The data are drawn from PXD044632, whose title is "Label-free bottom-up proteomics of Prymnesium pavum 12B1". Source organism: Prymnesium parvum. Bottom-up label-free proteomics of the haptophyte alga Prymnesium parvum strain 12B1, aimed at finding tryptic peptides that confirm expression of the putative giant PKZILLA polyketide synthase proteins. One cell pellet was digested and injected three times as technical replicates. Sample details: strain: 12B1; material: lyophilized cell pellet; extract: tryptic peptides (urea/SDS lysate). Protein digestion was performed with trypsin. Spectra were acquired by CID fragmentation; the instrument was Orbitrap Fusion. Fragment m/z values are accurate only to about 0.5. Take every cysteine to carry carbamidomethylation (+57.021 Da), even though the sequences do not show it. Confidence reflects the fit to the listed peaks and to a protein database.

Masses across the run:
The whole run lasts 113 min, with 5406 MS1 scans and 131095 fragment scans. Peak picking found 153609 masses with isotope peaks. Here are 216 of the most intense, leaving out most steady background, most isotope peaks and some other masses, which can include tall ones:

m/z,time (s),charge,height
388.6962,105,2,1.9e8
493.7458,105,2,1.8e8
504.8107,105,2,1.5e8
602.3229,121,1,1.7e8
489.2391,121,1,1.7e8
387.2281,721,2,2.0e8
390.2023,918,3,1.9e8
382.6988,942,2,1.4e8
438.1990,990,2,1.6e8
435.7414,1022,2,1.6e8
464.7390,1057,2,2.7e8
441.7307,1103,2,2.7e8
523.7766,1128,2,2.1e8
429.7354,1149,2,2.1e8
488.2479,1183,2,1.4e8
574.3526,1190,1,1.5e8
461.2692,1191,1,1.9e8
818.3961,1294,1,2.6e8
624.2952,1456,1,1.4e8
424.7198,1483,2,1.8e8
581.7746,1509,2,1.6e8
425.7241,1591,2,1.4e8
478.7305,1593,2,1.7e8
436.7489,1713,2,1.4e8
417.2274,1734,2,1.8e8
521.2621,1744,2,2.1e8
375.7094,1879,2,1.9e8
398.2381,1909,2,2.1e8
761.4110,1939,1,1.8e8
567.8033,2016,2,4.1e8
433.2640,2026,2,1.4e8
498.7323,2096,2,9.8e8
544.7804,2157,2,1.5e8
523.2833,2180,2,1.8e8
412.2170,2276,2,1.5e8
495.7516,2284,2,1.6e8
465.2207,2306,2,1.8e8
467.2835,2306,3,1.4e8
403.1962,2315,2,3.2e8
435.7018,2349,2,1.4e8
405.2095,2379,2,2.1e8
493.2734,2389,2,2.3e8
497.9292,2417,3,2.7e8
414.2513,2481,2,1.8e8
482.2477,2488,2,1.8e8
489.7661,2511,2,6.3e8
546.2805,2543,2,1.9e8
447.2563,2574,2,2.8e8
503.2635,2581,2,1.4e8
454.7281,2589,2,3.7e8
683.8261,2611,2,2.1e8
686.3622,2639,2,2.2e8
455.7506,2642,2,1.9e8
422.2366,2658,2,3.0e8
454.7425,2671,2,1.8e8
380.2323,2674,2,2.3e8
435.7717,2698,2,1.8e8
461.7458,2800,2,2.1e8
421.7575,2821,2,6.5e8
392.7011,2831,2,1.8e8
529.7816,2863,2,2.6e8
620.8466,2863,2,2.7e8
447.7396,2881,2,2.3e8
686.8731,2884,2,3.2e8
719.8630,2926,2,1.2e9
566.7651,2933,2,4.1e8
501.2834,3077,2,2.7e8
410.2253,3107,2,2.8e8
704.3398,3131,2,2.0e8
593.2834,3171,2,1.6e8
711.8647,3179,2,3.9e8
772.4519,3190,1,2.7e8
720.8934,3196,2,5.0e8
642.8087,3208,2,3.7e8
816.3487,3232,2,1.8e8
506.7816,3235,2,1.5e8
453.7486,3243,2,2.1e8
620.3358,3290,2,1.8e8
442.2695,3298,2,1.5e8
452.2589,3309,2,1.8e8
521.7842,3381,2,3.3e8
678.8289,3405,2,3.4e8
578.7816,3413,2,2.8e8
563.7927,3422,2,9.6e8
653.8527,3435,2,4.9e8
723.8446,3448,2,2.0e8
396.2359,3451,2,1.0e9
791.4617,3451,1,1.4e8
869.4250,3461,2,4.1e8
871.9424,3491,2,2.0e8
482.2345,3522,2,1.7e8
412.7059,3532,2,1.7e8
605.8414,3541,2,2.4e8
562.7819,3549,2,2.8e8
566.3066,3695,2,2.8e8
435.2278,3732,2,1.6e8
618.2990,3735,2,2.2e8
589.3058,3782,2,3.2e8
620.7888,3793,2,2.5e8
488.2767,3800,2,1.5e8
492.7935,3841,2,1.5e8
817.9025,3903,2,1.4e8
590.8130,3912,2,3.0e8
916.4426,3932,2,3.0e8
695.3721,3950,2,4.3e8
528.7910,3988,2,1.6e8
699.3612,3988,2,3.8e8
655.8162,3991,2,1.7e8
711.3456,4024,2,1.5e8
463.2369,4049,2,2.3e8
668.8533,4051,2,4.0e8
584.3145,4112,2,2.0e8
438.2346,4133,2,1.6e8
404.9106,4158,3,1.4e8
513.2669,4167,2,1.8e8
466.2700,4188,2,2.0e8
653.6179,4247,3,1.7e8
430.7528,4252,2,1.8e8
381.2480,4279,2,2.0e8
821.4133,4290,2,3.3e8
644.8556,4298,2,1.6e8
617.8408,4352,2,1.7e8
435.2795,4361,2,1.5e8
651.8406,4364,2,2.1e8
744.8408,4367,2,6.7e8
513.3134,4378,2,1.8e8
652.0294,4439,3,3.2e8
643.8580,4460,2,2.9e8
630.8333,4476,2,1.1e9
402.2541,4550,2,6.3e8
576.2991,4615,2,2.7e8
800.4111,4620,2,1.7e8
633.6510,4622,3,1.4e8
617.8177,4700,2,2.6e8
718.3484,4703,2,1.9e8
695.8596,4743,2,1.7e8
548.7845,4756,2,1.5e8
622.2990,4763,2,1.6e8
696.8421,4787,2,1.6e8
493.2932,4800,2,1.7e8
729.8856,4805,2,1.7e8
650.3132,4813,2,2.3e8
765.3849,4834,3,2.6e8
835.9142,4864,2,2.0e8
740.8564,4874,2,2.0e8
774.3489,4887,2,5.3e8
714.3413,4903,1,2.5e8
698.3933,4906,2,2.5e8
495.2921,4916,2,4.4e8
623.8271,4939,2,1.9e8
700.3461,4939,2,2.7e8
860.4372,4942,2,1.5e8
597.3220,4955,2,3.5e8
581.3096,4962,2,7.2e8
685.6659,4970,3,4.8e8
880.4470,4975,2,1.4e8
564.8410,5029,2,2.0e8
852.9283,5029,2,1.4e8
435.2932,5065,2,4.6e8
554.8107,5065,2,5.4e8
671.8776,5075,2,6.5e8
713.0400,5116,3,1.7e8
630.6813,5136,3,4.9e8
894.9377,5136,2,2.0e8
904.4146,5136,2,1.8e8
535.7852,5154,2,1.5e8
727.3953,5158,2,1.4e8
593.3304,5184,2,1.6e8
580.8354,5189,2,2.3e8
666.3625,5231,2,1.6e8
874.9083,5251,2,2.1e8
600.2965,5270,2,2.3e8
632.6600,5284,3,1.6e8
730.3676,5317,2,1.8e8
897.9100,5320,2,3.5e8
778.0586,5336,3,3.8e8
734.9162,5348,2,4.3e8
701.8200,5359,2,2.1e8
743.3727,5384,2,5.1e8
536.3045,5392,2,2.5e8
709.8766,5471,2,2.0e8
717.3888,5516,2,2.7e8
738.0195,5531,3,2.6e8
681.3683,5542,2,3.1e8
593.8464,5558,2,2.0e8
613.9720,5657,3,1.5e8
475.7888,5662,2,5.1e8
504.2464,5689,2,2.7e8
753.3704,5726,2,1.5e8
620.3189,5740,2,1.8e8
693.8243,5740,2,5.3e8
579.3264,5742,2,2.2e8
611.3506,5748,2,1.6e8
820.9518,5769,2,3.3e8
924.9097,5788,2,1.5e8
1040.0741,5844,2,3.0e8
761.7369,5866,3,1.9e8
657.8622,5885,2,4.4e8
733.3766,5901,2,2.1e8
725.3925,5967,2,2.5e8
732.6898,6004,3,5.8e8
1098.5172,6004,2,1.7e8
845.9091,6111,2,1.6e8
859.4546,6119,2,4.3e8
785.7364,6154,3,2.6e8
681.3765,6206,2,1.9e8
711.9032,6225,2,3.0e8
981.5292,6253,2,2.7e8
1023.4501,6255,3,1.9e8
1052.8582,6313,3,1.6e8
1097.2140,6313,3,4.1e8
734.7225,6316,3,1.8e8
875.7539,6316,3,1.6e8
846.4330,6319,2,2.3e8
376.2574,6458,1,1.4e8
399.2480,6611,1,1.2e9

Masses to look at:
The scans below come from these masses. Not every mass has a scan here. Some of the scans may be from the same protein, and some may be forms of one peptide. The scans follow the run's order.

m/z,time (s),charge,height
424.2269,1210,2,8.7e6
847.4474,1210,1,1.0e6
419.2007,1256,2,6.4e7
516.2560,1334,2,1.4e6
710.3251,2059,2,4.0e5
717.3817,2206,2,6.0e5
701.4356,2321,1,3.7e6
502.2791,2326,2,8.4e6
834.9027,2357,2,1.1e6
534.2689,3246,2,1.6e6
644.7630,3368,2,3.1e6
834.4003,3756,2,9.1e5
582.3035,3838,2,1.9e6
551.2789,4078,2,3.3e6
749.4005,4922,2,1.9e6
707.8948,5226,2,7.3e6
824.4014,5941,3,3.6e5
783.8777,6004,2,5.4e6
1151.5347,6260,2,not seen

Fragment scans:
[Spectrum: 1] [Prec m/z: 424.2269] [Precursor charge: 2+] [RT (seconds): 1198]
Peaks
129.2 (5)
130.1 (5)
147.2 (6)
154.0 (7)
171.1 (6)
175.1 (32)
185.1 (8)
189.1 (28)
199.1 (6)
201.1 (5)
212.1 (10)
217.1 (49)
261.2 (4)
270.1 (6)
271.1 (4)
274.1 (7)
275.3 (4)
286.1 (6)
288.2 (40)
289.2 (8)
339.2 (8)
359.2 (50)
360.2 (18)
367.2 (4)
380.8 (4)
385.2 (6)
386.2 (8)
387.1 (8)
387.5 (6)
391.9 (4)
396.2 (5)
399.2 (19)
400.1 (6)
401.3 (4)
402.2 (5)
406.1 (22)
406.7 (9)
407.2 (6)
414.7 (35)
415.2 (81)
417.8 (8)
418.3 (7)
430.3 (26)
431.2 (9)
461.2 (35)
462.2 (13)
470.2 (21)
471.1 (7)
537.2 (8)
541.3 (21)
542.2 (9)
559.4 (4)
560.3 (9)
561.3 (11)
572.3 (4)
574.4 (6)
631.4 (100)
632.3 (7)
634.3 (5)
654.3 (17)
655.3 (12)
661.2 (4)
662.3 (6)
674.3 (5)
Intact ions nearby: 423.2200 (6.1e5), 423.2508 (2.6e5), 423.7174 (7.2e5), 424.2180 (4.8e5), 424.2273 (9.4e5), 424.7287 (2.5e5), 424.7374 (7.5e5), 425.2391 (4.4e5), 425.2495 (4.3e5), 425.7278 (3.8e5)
Marked peaks:
y1-18 129.2
y1 147.2
a2 189.1
b2-18 199.1
b2 217.1
y2 261.2
b3 274.1
prec-18^2 415.2
y4 461.2
y4 M+1 462.2
b5-18 470.2
b5-18 M+1 471.1
y5 574.4
y6 631.4
y6 M+1 632.3
Candidate: SEGLTVNK
Confidence: confident, 99%
From: 50S ribosomal protein L10 (AB1Y20_014309, A0AB34IFW6)

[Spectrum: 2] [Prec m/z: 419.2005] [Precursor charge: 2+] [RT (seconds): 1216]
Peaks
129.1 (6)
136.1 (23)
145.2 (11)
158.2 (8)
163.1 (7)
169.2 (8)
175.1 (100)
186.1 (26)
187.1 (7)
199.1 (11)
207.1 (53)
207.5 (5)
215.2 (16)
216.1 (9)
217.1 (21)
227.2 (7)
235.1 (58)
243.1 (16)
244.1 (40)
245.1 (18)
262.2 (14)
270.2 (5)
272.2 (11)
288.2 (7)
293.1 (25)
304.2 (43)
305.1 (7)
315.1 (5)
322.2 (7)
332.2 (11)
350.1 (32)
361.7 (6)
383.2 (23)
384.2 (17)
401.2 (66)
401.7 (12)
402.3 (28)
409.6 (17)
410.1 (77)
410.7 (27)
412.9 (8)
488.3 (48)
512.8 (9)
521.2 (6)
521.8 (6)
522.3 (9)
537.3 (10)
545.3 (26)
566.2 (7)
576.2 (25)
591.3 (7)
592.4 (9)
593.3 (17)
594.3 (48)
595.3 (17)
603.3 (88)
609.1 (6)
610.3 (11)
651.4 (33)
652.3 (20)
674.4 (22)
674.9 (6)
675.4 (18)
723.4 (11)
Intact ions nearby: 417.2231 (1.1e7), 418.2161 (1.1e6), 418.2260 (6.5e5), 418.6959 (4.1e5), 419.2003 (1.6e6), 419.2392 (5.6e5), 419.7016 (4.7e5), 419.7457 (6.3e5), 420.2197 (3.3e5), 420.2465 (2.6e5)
Marked peaks: -
Candidate: unknown

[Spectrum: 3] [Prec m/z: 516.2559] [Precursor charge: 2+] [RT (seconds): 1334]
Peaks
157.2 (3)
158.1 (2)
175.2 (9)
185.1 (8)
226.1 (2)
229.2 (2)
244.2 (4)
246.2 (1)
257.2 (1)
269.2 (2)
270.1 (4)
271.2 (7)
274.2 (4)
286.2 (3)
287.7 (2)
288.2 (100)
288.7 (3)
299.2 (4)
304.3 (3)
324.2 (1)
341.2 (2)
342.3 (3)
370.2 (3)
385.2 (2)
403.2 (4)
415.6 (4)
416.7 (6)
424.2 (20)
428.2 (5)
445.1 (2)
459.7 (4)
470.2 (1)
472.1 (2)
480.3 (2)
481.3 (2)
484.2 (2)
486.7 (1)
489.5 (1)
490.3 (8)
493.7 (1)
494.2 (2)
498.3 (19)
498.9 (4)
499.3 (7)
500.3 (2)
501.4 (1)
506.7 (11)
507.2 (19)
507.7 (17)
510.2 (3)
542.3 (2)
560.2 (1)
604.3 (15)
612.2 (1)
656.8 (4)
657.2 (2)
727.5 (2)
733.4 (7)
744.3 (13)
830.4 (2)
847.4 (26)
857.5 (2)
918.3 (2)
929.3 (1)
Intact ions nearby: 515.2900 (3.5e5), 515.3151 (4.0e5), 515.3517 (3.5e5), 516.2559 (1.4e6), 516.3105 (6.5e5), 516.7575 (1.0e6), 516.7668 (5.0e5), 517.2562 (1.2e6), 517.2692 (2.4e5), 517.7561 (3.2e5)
Marked peaks:
y1 175.2
b2 185.1
y2-18 270.1
y2 288.2
b3 299.2
y3 403.2
y7^2 424.2
b4 428.2
y8^2 459.7
y4 490.3
prec-18^2 507.2
y5 604.3
y6 733.4
b7 744.3
y7 847.4
Candidate: LANENSDLR
Confidence: confident, 99%
From: Dynein regulatory complex subunit 2 (AB1Y20_000391, A0AB34K684)

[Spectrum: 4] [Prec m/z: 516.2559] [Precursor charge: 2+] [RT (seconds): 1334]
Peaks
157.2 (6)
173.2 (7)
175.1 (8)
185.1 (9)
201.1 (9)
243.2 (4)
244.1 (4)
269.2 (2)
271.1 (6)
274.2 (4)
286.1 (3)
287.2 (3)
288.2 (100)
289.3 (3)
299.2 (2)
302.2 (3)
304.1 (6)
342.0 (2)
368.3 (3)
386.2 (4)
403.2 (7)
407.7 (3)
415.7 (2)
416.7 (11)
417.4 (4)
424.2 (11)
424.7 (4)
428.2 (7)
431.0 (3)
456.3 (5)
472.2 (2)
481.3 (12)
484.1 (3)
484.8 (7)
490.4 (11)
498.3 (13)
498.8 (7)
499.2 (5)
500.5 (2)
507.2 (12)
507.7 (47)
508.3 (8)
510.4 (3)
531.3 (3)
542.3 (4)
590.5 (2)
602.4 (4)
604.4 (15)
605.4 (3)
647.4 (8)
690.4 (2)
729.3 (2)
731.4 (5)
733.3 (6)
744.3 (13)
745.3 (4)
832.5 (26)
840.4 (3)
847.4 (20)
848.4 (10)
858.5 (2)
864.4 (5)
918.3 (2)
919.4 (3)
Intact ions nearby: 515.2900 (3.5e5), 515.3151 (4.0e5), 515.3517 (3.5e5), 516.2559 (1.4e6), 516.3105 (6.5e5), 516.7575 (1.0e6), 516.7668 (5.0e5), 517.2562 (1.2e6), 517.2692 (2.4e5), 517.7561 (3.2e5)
The same precursor as scan 3 and at about the same time. Shared peaks include scan 3's y1, y2, y3, y4, y5, y6, y7 and y7^2.
Marked peaks:
y1 175.1
b2 185.1
y2 288.2
b3 299.2
y3-17 386.2
y3 403.2
y7^2 424.2
b4 428.2
y4-18 472.2
y4 490.4
prec-18^2 507.7
b5 542.3
y5 604.4
y5 M+1 605.4
y6 733.3
b7 744.3
b7 M+1 745.3
b8-17 840.4
y7 847.4
y7 M+1 848.4
Candidate: LANENSDLR
Confidence: confident, 99%
From: Dynein regulatory complex subunit 2 (AB1Y20_000391, A0AB34K684)

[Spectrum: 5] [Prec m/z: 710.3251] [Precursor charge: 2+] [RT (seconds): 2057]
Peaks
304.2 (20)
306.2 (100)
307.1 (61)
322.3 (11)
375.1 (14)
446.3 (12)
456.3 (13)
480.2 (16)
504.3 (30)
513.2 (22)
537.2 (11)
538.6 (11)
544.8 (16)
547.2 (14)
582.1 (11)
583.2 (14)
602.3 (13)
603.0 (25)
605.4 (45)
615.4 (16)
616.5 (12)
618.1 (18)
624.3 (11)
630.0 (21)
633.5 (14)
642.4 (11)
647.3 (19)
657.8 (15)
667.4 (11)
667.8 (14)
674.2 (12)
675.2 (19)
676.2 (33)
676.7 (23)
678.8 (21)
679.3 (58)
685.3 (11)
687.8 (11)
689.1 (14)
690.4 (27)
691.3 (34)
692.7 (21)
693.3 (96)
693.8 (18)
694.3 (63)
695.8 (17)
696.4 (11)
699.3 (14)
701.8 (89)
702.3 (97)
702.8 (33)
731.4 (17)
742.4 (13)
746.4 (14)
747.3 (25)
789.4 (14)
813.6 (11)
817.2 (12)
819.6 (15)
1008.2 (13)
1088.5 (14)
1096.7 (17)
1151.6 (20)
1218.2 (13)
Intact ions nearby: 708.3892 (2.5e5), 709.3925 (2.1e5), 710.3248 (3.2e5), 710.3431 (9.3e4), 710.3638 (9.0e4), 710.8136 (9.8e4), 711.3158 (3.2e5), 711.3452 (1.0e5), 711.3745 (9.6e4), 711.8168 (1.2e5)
Marked peaks: -
Candidate: not identified

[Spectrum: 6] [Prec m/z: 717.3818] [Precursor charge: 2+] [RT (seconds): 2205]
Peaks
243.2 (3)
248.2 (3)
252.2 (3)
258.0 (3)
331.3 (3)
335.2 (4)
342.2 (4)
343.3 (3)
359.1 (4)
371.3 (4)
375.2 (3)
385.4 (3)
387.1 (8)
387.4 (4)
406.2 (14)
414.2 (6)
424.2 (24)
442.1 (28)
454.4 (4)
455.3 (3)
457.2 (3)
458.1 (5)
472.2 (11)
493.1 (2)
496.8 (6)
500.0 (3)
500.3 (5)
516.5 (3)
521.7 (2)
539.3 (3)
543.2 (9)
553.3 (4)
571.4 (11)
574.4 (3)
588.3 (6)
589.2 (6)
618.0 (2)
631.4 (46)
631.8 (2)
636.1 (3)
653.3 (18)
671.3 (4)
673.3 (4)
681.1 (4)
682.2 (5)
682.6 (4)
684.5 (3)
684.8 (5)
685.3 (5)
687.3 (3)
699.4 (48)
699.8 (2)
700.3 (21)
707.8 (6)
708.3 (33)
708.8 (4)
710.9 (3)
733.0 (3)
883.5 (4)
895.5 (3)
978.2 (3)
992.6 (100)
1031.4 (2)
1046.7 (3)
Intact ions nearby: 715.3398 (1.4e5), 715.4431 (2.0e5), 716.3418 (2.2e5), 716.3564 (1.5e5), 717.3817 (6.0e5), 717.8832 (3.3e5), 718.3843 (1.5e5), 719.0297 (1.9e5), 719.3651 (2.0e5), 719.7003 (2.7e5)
Marked peaks:
b3-18 252.2
b4 371.3
y3 375.2
a5 414.2
b5-18 424.2
b5 442.1
y4 472.2
b6 539.3
y5 543.2
y13^2 631.4
b7 636.1
prec-18^2 708.3
y9 895.5
y10 992.6
Candidate: TAPTAPPPSAAPVEK
Confidence: confident, 99%
From: Uncharacterized protein (AB1Y20_001424, A0AB34K7Q3)

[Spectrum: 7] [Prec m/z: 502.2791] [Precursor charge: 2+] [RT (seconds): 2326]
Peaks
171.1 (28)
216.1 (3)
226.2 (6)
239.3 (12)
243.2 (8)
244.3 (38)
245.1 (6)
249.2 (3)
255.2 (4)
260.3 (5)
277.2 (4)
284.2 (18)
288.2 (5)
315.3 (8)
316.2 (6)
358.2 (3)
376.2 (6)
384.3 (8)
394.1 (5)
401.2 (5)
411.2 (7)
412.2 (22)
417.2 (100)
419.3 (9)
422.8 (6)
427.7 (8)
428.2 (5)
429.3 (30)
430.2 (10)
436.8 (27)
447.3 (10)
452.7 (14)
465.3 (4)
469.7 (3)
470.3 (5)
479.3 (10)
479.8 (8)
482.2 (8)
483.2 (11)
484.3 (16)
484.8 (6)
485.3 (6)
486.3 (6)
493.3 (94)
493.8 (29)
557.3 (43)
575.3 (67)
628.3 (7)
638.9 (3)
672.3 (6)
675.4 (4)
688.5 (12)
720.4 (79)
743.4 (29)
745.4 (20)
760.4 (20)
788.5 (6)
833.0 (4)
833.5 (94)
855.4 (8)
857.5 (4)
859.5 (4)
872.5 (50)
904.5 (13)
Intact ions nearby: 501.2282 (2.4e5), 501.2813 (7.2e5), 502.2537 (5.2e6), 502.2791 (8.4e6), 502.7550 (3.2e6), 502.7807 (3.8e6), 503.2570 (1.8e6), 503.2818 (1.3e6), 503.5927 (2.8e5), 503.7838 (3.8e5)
Marked peaks:
b2 171.1
y2-18 226.2
y2 244.3
b3 284.2
y3 315.3
y4-17 412.2
y7^2 417.2
a4 419.3
y4 429.3
y4 M+1 430.2
b4 447.3
y8^2 452.7
prec-18^2 493.3
y5 557.3
b5 575.3
b6-17 672.3
y6 720.4
b7-17 743.4
b7 760.4
y7 833.5
b8 857.5
y8 904.5
Candidate: VALYQNAPK
Confidence: confident, 99%
From: PSI-F (AB1Y20_009703, A0AB34K2W1)

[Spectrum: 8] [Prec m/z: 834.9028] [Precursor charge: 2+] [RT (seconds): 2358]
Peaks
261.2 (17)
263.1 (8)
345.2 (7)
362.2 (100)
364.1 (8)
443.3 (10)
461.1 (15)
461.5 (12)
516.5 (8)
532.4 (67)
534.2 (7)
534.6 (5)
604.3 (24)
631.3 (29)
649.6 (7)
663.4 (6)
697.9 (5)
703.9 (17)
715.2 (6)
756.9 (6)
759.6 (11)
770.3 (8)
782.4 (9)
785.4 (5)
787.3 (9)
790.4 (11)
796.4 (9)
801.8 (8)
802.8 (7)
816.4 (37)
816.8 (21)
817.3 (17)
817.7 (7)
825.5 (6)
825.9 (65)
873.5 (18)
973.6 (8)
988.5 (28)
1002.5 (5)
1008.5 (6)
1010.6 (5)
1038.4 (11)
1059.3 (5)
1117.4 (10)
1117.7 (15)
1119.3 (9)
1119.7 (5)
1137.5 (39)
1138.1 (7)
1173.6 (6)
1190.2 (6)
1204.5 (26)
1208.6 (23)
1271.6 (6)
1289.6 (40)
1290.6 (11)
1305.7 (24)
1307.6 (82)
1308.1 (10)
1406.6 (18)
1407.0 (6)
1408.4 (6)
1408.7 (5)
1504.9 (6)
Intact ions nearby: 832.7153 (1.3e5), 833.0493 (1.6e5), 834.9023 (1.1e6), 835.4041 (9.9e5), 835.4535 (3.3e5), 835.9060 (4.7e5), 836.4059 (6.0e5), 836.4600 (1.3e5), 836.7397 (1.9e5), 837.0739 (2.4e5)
Marked peaks:
y2 261.2
b2 263.1
y3-17 345.2
y3 362.2
b3 364.1
y4-18 443.3
y4 461.1
y5 532.4
b5-18 534.2
y6 631.3
b6-18 663.4
y13^2 703.9
y7 759.6
y14^2 785.4
b7 796.4
prec-18^2 825.9
y8 873.5
y9 988.5
b9 1038.4
y10 1117.7
b10-18 1119.3
b10 1137.5
y11 1204.5
b11 1208.6
b12-18 1289.6
y12 1305.7
b12 1307.6
y13 1406.6
b13 1408.7
Candidate: VYTTSEDNQVAVTNK
Confidence: confident, 99%
From: Heat shock protein 70 (AB1Y20_019117, A0AB34JRJ2)

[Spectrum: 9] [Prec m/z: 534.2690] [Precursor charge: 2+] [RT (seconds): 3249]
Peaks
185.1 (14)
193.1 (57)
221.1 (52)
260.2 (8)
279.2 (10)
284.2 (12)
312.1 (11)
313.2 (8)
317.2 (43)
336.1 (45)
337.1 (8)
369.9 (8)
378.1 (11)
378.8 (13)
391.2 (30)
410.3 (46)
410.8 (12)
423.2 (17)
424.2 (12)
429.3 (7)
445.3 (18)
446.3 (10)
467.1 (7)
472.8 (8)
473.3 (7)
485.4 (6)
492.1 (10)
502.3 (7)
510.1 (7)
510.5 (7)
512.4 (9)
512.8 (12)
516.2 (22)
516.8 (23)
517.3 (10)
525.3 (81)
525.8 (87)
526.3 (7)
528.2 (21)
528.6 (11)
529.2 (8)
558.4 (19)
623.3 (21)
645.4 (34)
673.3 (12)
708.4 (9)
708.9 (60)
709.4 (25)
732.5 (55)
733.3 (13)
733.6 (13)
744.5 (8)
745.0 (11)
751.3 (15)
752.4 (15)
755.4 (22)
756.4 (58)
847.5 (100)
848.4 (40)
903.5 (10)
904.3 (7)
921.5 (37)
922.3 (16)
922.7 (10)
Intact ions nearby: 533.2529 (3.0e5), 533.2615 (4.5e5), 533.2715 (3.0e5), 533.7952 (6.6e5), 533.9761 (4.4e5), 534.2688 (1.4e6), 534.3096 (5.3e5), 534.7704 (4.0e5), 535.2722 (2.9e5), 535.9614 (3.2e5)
Marked peaks:
a2 193.1
b2 221.1
y2 260.2
y3 317.2
b3 336.1
b4 423.2
y4 445.3
b5-18 492.1
b5 510.1
prec-18^2 525.3
y5 558.4
b6 623.3
y6 645.4
y7 732.5
b7-18 733.3
b7 751.3
y8 847.5
y8 M+1 848.4
b9-18 903.5
b9-18 M+1 904.3
b9 921.5
b9 M+1 922.3
Candidate: GYDSSLQGLK
Confidence: confident, 99%
From: Uncharacterized protein (AB1Y20_000038, A0AB34K6Z7)

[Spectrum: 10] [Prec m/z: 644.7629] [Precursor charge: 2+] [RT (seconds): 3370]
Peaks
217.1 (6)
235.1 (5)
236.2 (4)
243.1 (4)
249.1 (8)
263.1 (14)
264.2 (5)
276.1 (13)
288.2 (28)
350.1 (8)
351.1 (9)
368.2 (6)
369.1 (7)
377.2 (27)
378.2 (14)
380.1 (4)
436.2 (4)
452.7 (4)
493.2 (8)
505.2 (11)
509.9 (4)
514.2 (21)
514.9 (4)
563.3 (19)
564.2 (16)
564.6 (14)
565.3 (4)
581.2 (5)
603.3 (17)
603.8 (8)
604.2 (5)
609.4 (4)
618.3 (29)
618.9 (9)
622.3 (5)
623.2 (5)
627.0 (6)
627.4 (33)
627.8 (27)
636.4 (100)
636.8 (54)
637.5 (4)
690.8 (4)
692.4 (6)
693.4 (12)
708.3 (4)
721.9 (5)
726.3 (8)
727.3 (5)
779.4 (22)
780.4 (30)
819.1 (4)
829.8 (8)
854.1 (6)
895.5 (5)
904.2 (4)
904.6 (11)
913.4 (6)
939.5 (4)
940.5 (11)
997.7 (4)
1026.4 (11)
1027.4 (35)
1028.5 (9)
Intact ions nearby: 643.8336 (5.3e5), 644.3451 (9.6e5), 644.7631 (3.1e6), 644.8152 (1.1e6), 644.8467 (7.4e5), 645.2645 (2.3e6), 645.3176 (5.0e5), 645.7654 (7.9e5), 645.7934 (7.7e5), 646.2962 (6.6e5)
Marked peaks:
a2 235.1
b2 263.1
y2 276.1
b3 350.1
y3 377.2
y4 563.3
y5 692.4
b6-18 708.3
b6 726.3
y6 779.4
y8 1026.4
Candidate: FDSCSEWTTR
Confidence: confident, 99%
From: PSI-F (AB1Y20_009703, A0AB34K2W1)

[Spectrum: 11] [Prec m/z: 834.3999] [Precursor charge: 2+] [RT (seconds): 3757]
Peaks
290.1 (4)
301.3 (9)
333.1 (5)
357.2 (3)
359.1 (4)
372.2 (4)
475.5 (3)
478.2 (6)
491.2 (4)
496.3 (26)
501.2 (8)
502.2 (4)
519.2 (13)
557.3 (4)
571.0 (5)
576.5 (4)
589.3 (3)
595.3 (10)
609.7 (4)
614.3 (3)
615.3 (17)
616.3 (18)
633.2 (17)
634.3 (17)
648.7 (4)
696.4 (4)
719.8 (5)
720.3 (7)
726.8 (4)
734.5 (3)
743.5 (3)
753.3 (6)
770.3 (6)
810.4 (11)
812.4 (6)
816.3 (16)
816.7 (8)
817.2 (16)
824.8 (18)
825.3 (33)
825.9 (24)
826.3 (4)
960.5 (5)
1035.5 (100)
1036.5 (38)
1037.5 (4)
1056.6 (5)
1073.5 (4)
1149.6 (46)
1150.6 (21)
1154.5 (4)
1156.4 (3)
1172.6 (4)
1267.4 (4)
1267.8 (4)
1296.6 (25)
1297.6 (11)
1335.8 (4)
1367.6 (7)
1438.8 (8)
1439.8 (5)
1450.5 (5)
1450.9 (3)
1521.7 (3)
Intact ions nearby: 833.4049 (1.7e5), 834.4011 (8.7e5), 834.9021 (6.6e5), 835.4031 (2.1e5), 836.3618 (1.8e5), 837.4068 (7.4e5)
Marked peaks:
b3 301.3
y3 333.1
b4 372.2
y4-18 478.2
a5 491.2
y4 496.3
b5-18 501.2
b5 519.2
y5 595.3
b6-18 615.3
b6-17 616.3
b6 633.2
y6 696.4
y13^2 719.8
y7 810.4
prec-18^2 825.3
y9 1035.5
y9 M+1 1036.5
b10-17 1056.6
b10 1073.5
y10 1149.6
y10 M+1 1150.6
b11-18 1154.5
b11 1172.6
y11 1296.6
y11 M+1 1297.6
b12 1335.8
y12 1367.6
y13 1438.8
y13 M+1 1439.8
b14 1521.7
Candidate: TQAAFNPQNTVYDAK
Confidence: confident, 99%
From: Heat shock protein 70 (AB1Y20_019117, A0AB34JRJ2)

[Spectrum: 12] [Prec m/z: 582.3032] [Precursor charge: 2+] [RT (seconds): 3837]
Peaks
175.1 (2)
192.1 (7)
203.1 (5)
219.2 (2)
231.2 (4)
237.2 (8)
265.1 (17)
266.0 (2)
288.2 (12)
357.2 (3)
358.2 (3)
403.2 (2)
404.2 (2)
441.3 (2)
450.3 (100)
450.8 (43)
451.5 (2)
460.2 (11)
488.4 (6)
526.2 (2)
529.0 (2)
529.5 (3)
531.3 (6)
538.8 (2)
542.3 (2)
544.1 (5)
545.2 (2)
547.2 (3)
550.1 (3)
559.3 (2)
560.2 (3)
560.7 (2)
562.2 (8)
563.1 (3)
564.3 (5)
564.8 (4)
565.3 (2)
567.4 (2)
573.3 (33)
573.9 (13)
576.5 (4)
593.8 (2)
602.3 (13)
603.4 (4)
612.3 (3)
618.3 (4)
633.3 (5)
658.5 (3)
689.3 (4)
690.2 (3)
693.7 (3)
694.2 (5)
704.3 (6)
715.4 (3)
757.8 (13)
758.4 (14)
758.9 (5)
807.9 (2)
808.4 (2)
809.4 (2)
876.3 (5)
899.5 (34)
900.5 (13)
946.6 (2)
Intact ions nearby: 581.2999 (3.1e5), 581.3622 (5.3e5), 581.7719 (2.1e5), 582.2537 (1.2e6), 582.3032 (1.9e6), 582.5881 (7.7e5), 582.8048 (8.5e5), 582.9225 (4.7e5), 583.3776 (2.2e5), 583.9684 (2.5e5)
Marked peaks:
y1 175.1
a2 237.2
b2 265.1
y2 288.2
y7^2 358.2
y3 403.2
y9^2 450.3
y4 460.2
y5 531.3
b5 562.2
b5 M+1 563.1
prec-18^2 573.3
y6 602.3
y6 M+1 603.4
b6 633.3
b7 704.3
y7 715.4
b9 876.3
y9 899.5
y9 M+1 900.5
Candidate: YTPSLAAGDLR
Confidence: confident, 99%
From: GDP-fucose protein O-fucosyltransferase 2 (AB1Y20_000320, A0AB34K4A2)

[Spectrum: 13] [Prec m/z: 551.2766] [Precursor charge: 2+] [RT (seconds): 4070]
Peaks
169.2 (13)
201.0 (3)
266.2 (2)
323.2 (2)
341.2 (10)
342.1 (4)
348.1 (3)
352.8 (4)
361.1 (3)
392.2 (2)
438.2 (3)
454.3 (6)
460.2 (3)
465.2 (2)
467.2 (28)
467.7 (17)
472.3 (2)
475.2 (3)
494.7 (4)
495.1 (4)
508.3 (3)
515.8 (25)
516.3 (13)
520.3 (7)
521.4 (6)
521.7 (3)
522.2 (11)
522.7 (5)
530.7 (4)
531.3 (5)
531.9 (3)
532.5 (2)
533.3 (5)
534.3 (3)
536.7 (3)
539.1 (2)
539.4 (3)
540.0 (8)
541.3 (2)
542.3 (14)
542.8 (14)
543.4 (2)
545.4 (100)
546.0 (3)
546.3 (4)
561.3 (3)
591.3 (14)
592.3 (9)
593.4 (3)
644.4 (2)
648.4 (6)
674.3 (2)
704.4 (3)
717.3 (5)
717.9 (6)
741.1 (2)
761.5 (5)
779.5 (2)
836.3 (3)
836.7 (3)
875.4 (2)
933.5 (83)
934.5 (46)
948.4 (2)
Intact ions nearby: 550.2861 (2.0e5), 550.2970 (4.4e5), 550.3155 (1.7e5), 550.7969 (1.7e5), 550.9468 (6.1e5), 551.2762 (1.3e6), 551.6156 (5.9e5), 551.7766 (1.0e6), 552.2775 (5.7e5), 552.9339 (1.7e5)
Marked peaks:
b2 169.2
b3 266.2
b4 323.2
y2 361.1
b5 454.3
y3 460.2
y8^2 467.2
y9^2 515.8
b6 541.3
prec-18^2 542.3
y4 561.3
y5 648.4
y6 779.5
y7 836.3
y8 933.5
y8 M+1 934.5
Candidate: APPGMSTVWR
Confidence: confident, 99%
From: PSI-F (AB1Y20_009703, A0AB34K2W1)

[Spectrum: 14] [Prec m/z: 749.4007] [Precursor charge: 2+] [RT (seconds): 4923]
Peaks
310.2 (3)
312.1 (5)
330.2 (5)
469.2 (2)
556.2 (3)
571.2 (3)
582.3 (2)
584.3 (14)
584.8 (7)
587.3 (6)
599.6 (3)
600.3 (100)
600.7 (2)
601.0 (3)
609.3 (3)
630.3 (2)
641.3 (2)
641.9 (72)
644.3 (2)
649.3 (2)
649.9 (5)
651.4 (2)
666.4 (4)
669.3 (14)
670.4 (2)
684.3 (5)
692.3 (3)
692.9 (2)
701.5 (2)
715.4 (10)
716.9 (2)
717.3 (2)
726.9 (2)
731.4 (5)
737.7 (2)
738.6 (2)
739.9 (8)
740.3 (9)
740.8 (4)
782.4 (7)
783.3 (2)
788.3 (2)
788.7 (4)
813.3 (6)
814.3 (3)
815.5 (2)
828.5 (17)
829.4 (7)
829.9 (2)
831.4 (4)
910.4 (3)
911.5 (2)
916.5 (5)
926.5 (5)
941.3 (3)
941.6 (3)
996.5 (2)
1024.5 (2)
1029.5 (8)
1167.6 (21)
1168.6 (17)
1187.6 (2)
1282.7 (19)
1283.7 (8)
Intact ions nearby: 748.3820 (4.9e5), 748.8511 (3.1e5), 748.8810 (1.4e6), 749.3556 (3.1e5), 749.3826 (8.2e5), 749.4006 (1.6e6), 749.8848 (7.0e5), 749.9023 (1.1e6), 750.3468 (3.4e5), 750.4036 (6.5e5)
Marked peaks:
b5 469.2
b6 582.3
y11-18^2 584.3
y5 630.3
y12^2 641.9
y6-17 684.3
b7-18 692.3
y6 701.5
prec-18^2 740.3
y8 916.5
b10 996.5
y9 1029.5
y11-18 1167.6
y11-18 M+1 1168.6
y12 1282.7
y12 M+1 1283.7
Candidate: SQPGVLQSAQDLVR
Confidence: confident, 99%
From: GDP-fucose protein O-fucosyltransferase 2 (AB1Y20_000320, A0AB34K4A2)

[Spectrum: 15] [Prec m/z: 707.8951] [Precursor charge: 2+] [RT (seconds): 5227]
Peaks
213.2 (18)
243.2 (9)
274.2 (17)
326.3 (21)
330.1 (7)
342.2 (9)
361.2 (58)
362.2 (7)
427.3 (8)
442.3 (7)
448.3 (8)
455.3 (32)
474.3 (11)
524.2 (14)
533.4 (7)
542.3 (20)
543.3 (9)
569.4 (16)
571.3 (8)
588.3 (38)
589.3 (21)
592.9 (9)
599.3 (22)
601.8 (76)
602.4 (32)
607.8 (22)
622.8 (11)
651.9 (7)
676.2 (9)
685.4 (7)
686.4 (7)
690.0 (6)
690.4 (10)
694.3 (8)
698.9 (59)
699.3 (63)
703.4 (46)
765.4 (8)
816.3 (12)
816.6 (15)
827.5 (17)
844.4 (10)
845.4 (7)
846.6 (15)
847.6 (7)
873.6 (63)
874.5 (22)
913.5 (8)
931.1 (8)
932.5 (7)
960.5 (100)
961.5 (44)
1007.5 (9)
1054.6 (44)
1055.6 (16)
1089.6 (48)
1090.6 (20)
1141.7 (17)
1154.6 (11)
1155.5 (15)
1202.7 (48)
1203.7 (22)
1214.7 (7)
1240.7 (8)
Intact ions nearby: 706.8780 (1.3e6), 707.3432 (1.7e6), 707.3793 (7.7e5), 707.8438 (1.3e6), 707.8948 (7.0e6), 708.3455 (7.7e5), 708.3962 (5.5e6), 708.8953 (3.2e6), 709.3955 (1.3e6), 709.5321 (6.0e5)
Marked peaks:
b2 213.2
y2 274.2
b3 326.3
y3 361.2
y3 M+1 362.2
a4 427.3
b4 455.3
y4 474.3
b5-18 524.2
b5 542.3
b5 M+1 543.3
y5 588.3
y11-18^2 592.9
b6 599.3
y11^2 601.8
y12^2 651.9
y6-18 685.4
y6-17 686.4
b7-18 694.3
prec-18^2 699.3
y6 703.4
y7 816.6
b8 827.5
y8 873.6
y8 M+1 874.5
a9 913.5
y9 960.5
y9 M+1 961.5
b10 1054.6
b10 M+1 1055.6
y10 1089.6
y10 M+1 1090.6
b11 1141.7
y11 1202.7
y11 M+1 1203.7
b12 1240.7
Candidate: IVLESGLDNLSVR
Confidence: confident, 99%
From: DEK-C domain-containing protein (AB1Y20_007084, A0AB34J0B0)

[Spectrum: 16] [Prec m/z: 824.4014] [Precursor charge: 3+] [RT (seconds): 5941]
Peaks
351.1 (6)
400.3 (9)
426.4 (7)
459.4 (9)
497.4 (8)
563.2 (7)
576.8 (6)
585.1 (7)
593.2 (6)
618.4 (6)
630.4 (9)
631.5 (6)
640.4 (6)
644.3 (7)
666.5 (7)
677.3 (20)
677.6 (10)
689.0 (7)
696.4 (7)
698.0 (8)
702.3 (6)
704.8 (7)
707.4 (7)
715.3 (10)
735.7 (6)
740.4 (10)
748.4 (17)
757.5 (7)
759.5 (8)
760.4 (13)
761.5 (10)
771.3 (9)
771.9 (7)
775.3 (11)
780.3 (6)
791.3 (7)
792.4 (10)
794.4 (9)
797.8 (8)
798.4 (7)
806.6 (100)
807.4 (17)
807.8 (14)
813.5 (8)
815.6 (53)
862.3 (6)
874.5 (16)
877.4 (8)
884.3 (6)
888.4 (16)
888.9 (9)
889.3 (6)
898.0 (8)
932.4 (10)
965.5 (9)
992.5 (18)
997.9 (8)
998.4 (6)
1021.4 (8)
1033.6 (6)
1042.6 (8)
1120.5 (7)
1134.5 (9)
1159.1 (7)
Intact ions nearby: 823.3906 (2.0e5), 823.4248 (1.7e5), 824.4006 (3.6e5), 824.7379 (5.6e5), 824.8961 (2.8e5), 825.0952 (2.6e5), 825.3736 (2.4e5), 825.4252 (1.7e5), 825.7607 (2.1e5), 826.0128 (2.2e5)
Marked peaks:
b4-18 351.1
y4 459.4
b6-18 563.2
y6 677.3
b7 696.4
b13^2 704.8
b14^2 740.4
y7 748.4
b15^2 797.8
y8 877.4
y16^2 888.4
b17^2 898.0
b9 965.5
y9 992.5
b20^2 1042.6
y11 1120.5
Candidate: EAPAIVDRLEEQGADEASMAIQK
Confidence: confident, 99%
From: Dynein regulatory complex protein 10 (AB1Y20_010565, A0AB34IP22)

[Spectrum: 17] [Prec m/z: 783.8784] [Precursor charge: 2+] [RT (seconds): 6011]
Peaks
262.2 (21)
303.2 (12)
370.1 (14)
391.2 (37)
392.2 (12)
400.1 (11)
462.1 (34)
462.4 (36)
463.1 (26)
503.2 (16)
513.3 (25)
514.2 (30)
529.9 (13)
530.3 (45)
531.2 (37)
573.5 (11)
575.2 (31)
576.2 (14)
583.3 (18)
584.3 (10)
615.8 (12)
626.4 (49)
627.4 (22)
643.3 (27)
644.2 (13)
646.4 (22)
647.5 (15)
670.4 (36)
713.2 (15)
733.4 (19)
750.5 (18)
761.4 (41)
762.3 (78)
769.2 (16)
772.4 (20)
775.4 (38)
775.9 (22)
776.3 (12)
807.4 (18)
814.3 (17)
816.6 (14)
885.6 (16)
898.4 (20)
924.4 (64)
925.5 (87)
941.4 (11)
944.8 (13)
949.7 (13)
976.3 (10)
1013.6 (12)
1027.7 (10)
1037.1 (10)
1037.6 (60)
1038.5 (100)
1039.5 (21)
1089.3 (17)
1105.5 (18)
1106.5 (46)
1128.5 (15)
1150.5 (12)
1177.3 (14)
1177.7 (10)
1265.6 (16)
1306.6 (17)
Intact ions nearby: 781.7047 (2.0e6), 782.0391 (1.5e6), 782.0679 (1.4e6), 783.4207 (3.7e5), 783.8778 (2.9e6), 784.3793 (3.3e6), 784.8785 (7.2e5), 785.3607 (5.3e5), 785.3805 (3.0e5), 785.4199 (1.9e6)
Marked peaks:
y2 262.2
b3 303.2
y3 391.2
y3 M+1 392.2
b4-17 400.1
y4 462.4
b5-17 513.3
b5 530.3
y5 575.2
y5 M+1 576.2
b6-17 626.4
b6-17 M+1 627.4
b6 643.3
b6 M+1 644.2
y6 646.4
y7 761.4
y8 924.4
y9 1037.6
b10 1105.5
y10 1150.5
Candidate: AACNILYDALAESR
Confidence: confident, 99%
From: PSI-F (AB1Y20_009703, A0AB34K2W1)

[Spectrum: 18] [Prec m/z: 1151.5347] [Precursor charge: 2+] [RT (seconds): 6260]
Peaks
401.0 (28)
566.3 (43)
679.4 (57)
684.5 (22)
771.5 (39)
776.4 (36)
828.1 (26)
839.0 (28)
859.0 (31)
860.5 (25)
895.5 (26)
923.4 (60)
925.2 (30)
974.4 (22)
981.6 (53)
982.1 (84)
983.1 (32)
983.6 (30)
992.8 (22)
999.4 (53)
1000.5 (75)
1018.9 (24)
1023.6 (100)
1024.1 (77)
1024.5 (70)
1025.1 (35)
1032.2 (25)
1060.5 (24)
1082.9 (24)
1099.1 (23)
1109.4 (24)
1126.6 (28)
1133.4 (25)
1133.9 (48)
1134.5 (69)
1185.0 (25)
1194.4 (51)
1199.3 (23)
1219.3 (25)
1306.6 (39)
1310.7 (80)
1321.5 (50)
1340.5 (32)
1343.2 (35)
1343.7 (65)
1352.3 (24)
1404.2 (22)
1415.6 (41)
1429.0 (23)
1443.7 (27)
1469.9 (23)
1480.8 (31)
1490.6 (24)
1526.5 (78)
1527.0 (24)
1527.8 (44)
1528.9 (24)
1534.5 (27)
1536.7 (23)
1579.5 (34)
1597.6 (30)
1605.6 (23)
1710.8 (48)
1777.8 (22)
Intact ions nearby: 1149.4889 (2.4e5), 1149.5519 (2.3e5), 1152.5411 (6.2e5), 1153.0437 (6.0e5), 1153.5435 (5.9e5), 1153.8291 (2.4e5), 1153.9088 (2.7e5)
Marked peaks:
y4 566.3
y5 679.4
b7 776.4
y7 923.4
b9-18 974.4
b11 1194.4
y11 1310.7
y13 1526.5
y14 1597.6
y15 1710.8
Candidate: TDLVYLATDSDNADELEYVR
Confidence: probable, 90%
From: GDP-fucose protein O-fucosyltransferase 2 (AB1Y20_000320, A0AB34K4A2)

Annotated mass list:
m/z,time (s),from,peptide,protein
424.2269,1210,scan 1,SEGLTVNK,50S ribosomal protein L10 (A0AB34IFW6)
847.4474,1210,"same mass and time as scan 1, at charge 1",SEGLTVNK,50S ribosomal protein L10 (A0AB34IFW6)
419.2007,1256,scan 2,unknown,-
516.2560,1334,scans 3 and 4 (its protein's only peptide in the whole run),LANENSDLR,Dynein regulatory complex subunit 2 (A0AB34K684) (rests on one peptide)
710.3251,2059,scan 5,unknown,-
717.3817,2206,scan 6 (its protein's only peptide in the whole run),TAPTAPPPSAAPVEK,Uncharacterized protein (A0AB34K7Q3) (rests on one peptide)
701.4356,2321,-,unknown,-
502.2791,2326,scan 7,VALYQNAPK,PSI-F (A0AB34K2W1)
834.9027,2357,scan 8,VYTTSEDNQVAVTNK,Heat shock protein 70 (A0AB34JRJ2)
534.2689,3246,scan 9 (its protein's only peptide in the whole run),GYDSSLQGLK,Uncharacterized protein (A0AB34K6Z7) (rests on one peptide)
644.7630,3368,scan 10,FDSCSEWTTR,PSI-F (A0AB34K2W1)
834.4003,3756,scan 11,TQAAFNPQNTVYDAK,Heat shock protein 70 (A0AB34JRJ2)
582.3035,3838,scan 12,YTPSLAAGDLR,GDP-fucose protein O-fucosyltransferase 2 (A0AB34K4A2)
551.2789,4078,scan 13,APPGMSTVWR,PSI-F (A0AB34K2W1)
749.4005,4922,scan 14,SQPGVLQSAQDLVR,GDP-fucose protein O-fucosyltransferase 2 (A0AB34K4A2)
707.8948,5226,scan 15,IVLESGLDNLSVR,DEK-C domain-containing protein (A0AB34J0B0)
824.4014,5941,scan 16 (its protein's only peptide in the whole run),EAPAIVDRLEEQGADEASMAIQK,Dynein regulatory complex protein 10 (A0AB34IP22) (rests on one peptide)
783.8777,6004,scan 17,AACNILYDALAESR,PSI-F (A0AB34K2W1)
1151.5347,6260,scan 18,TDLVYLATDSDNADELEYVR,GDP-fucose protein O-fucosyltransferase 2 (A0AB34K4A2)

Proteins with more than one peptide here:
- Scans 7, 10, 13 and 17: 4 peptides of PSI-F (AB1Y20_009703, A0AB34K2W1). These scans cover residues 82-91, 113-122, 157-165 and 192-205 of its 289 residues.
- Scans 8 and 11: 2 peptides of Heat shock protein 70 (AB1Y20_019117, A0AB34JRJ2). These scans cover residues 68-82 and 438-452 of its 643 residues.
- Scans 12, 14 and 18: 3 peptides of GDP-fucose protein O-fucosyltransferase 2 (AB1Y20_000320, A0AB34K4A2). These scans cover residues 216-229, 240-259 and 267-277 of its 722 residues.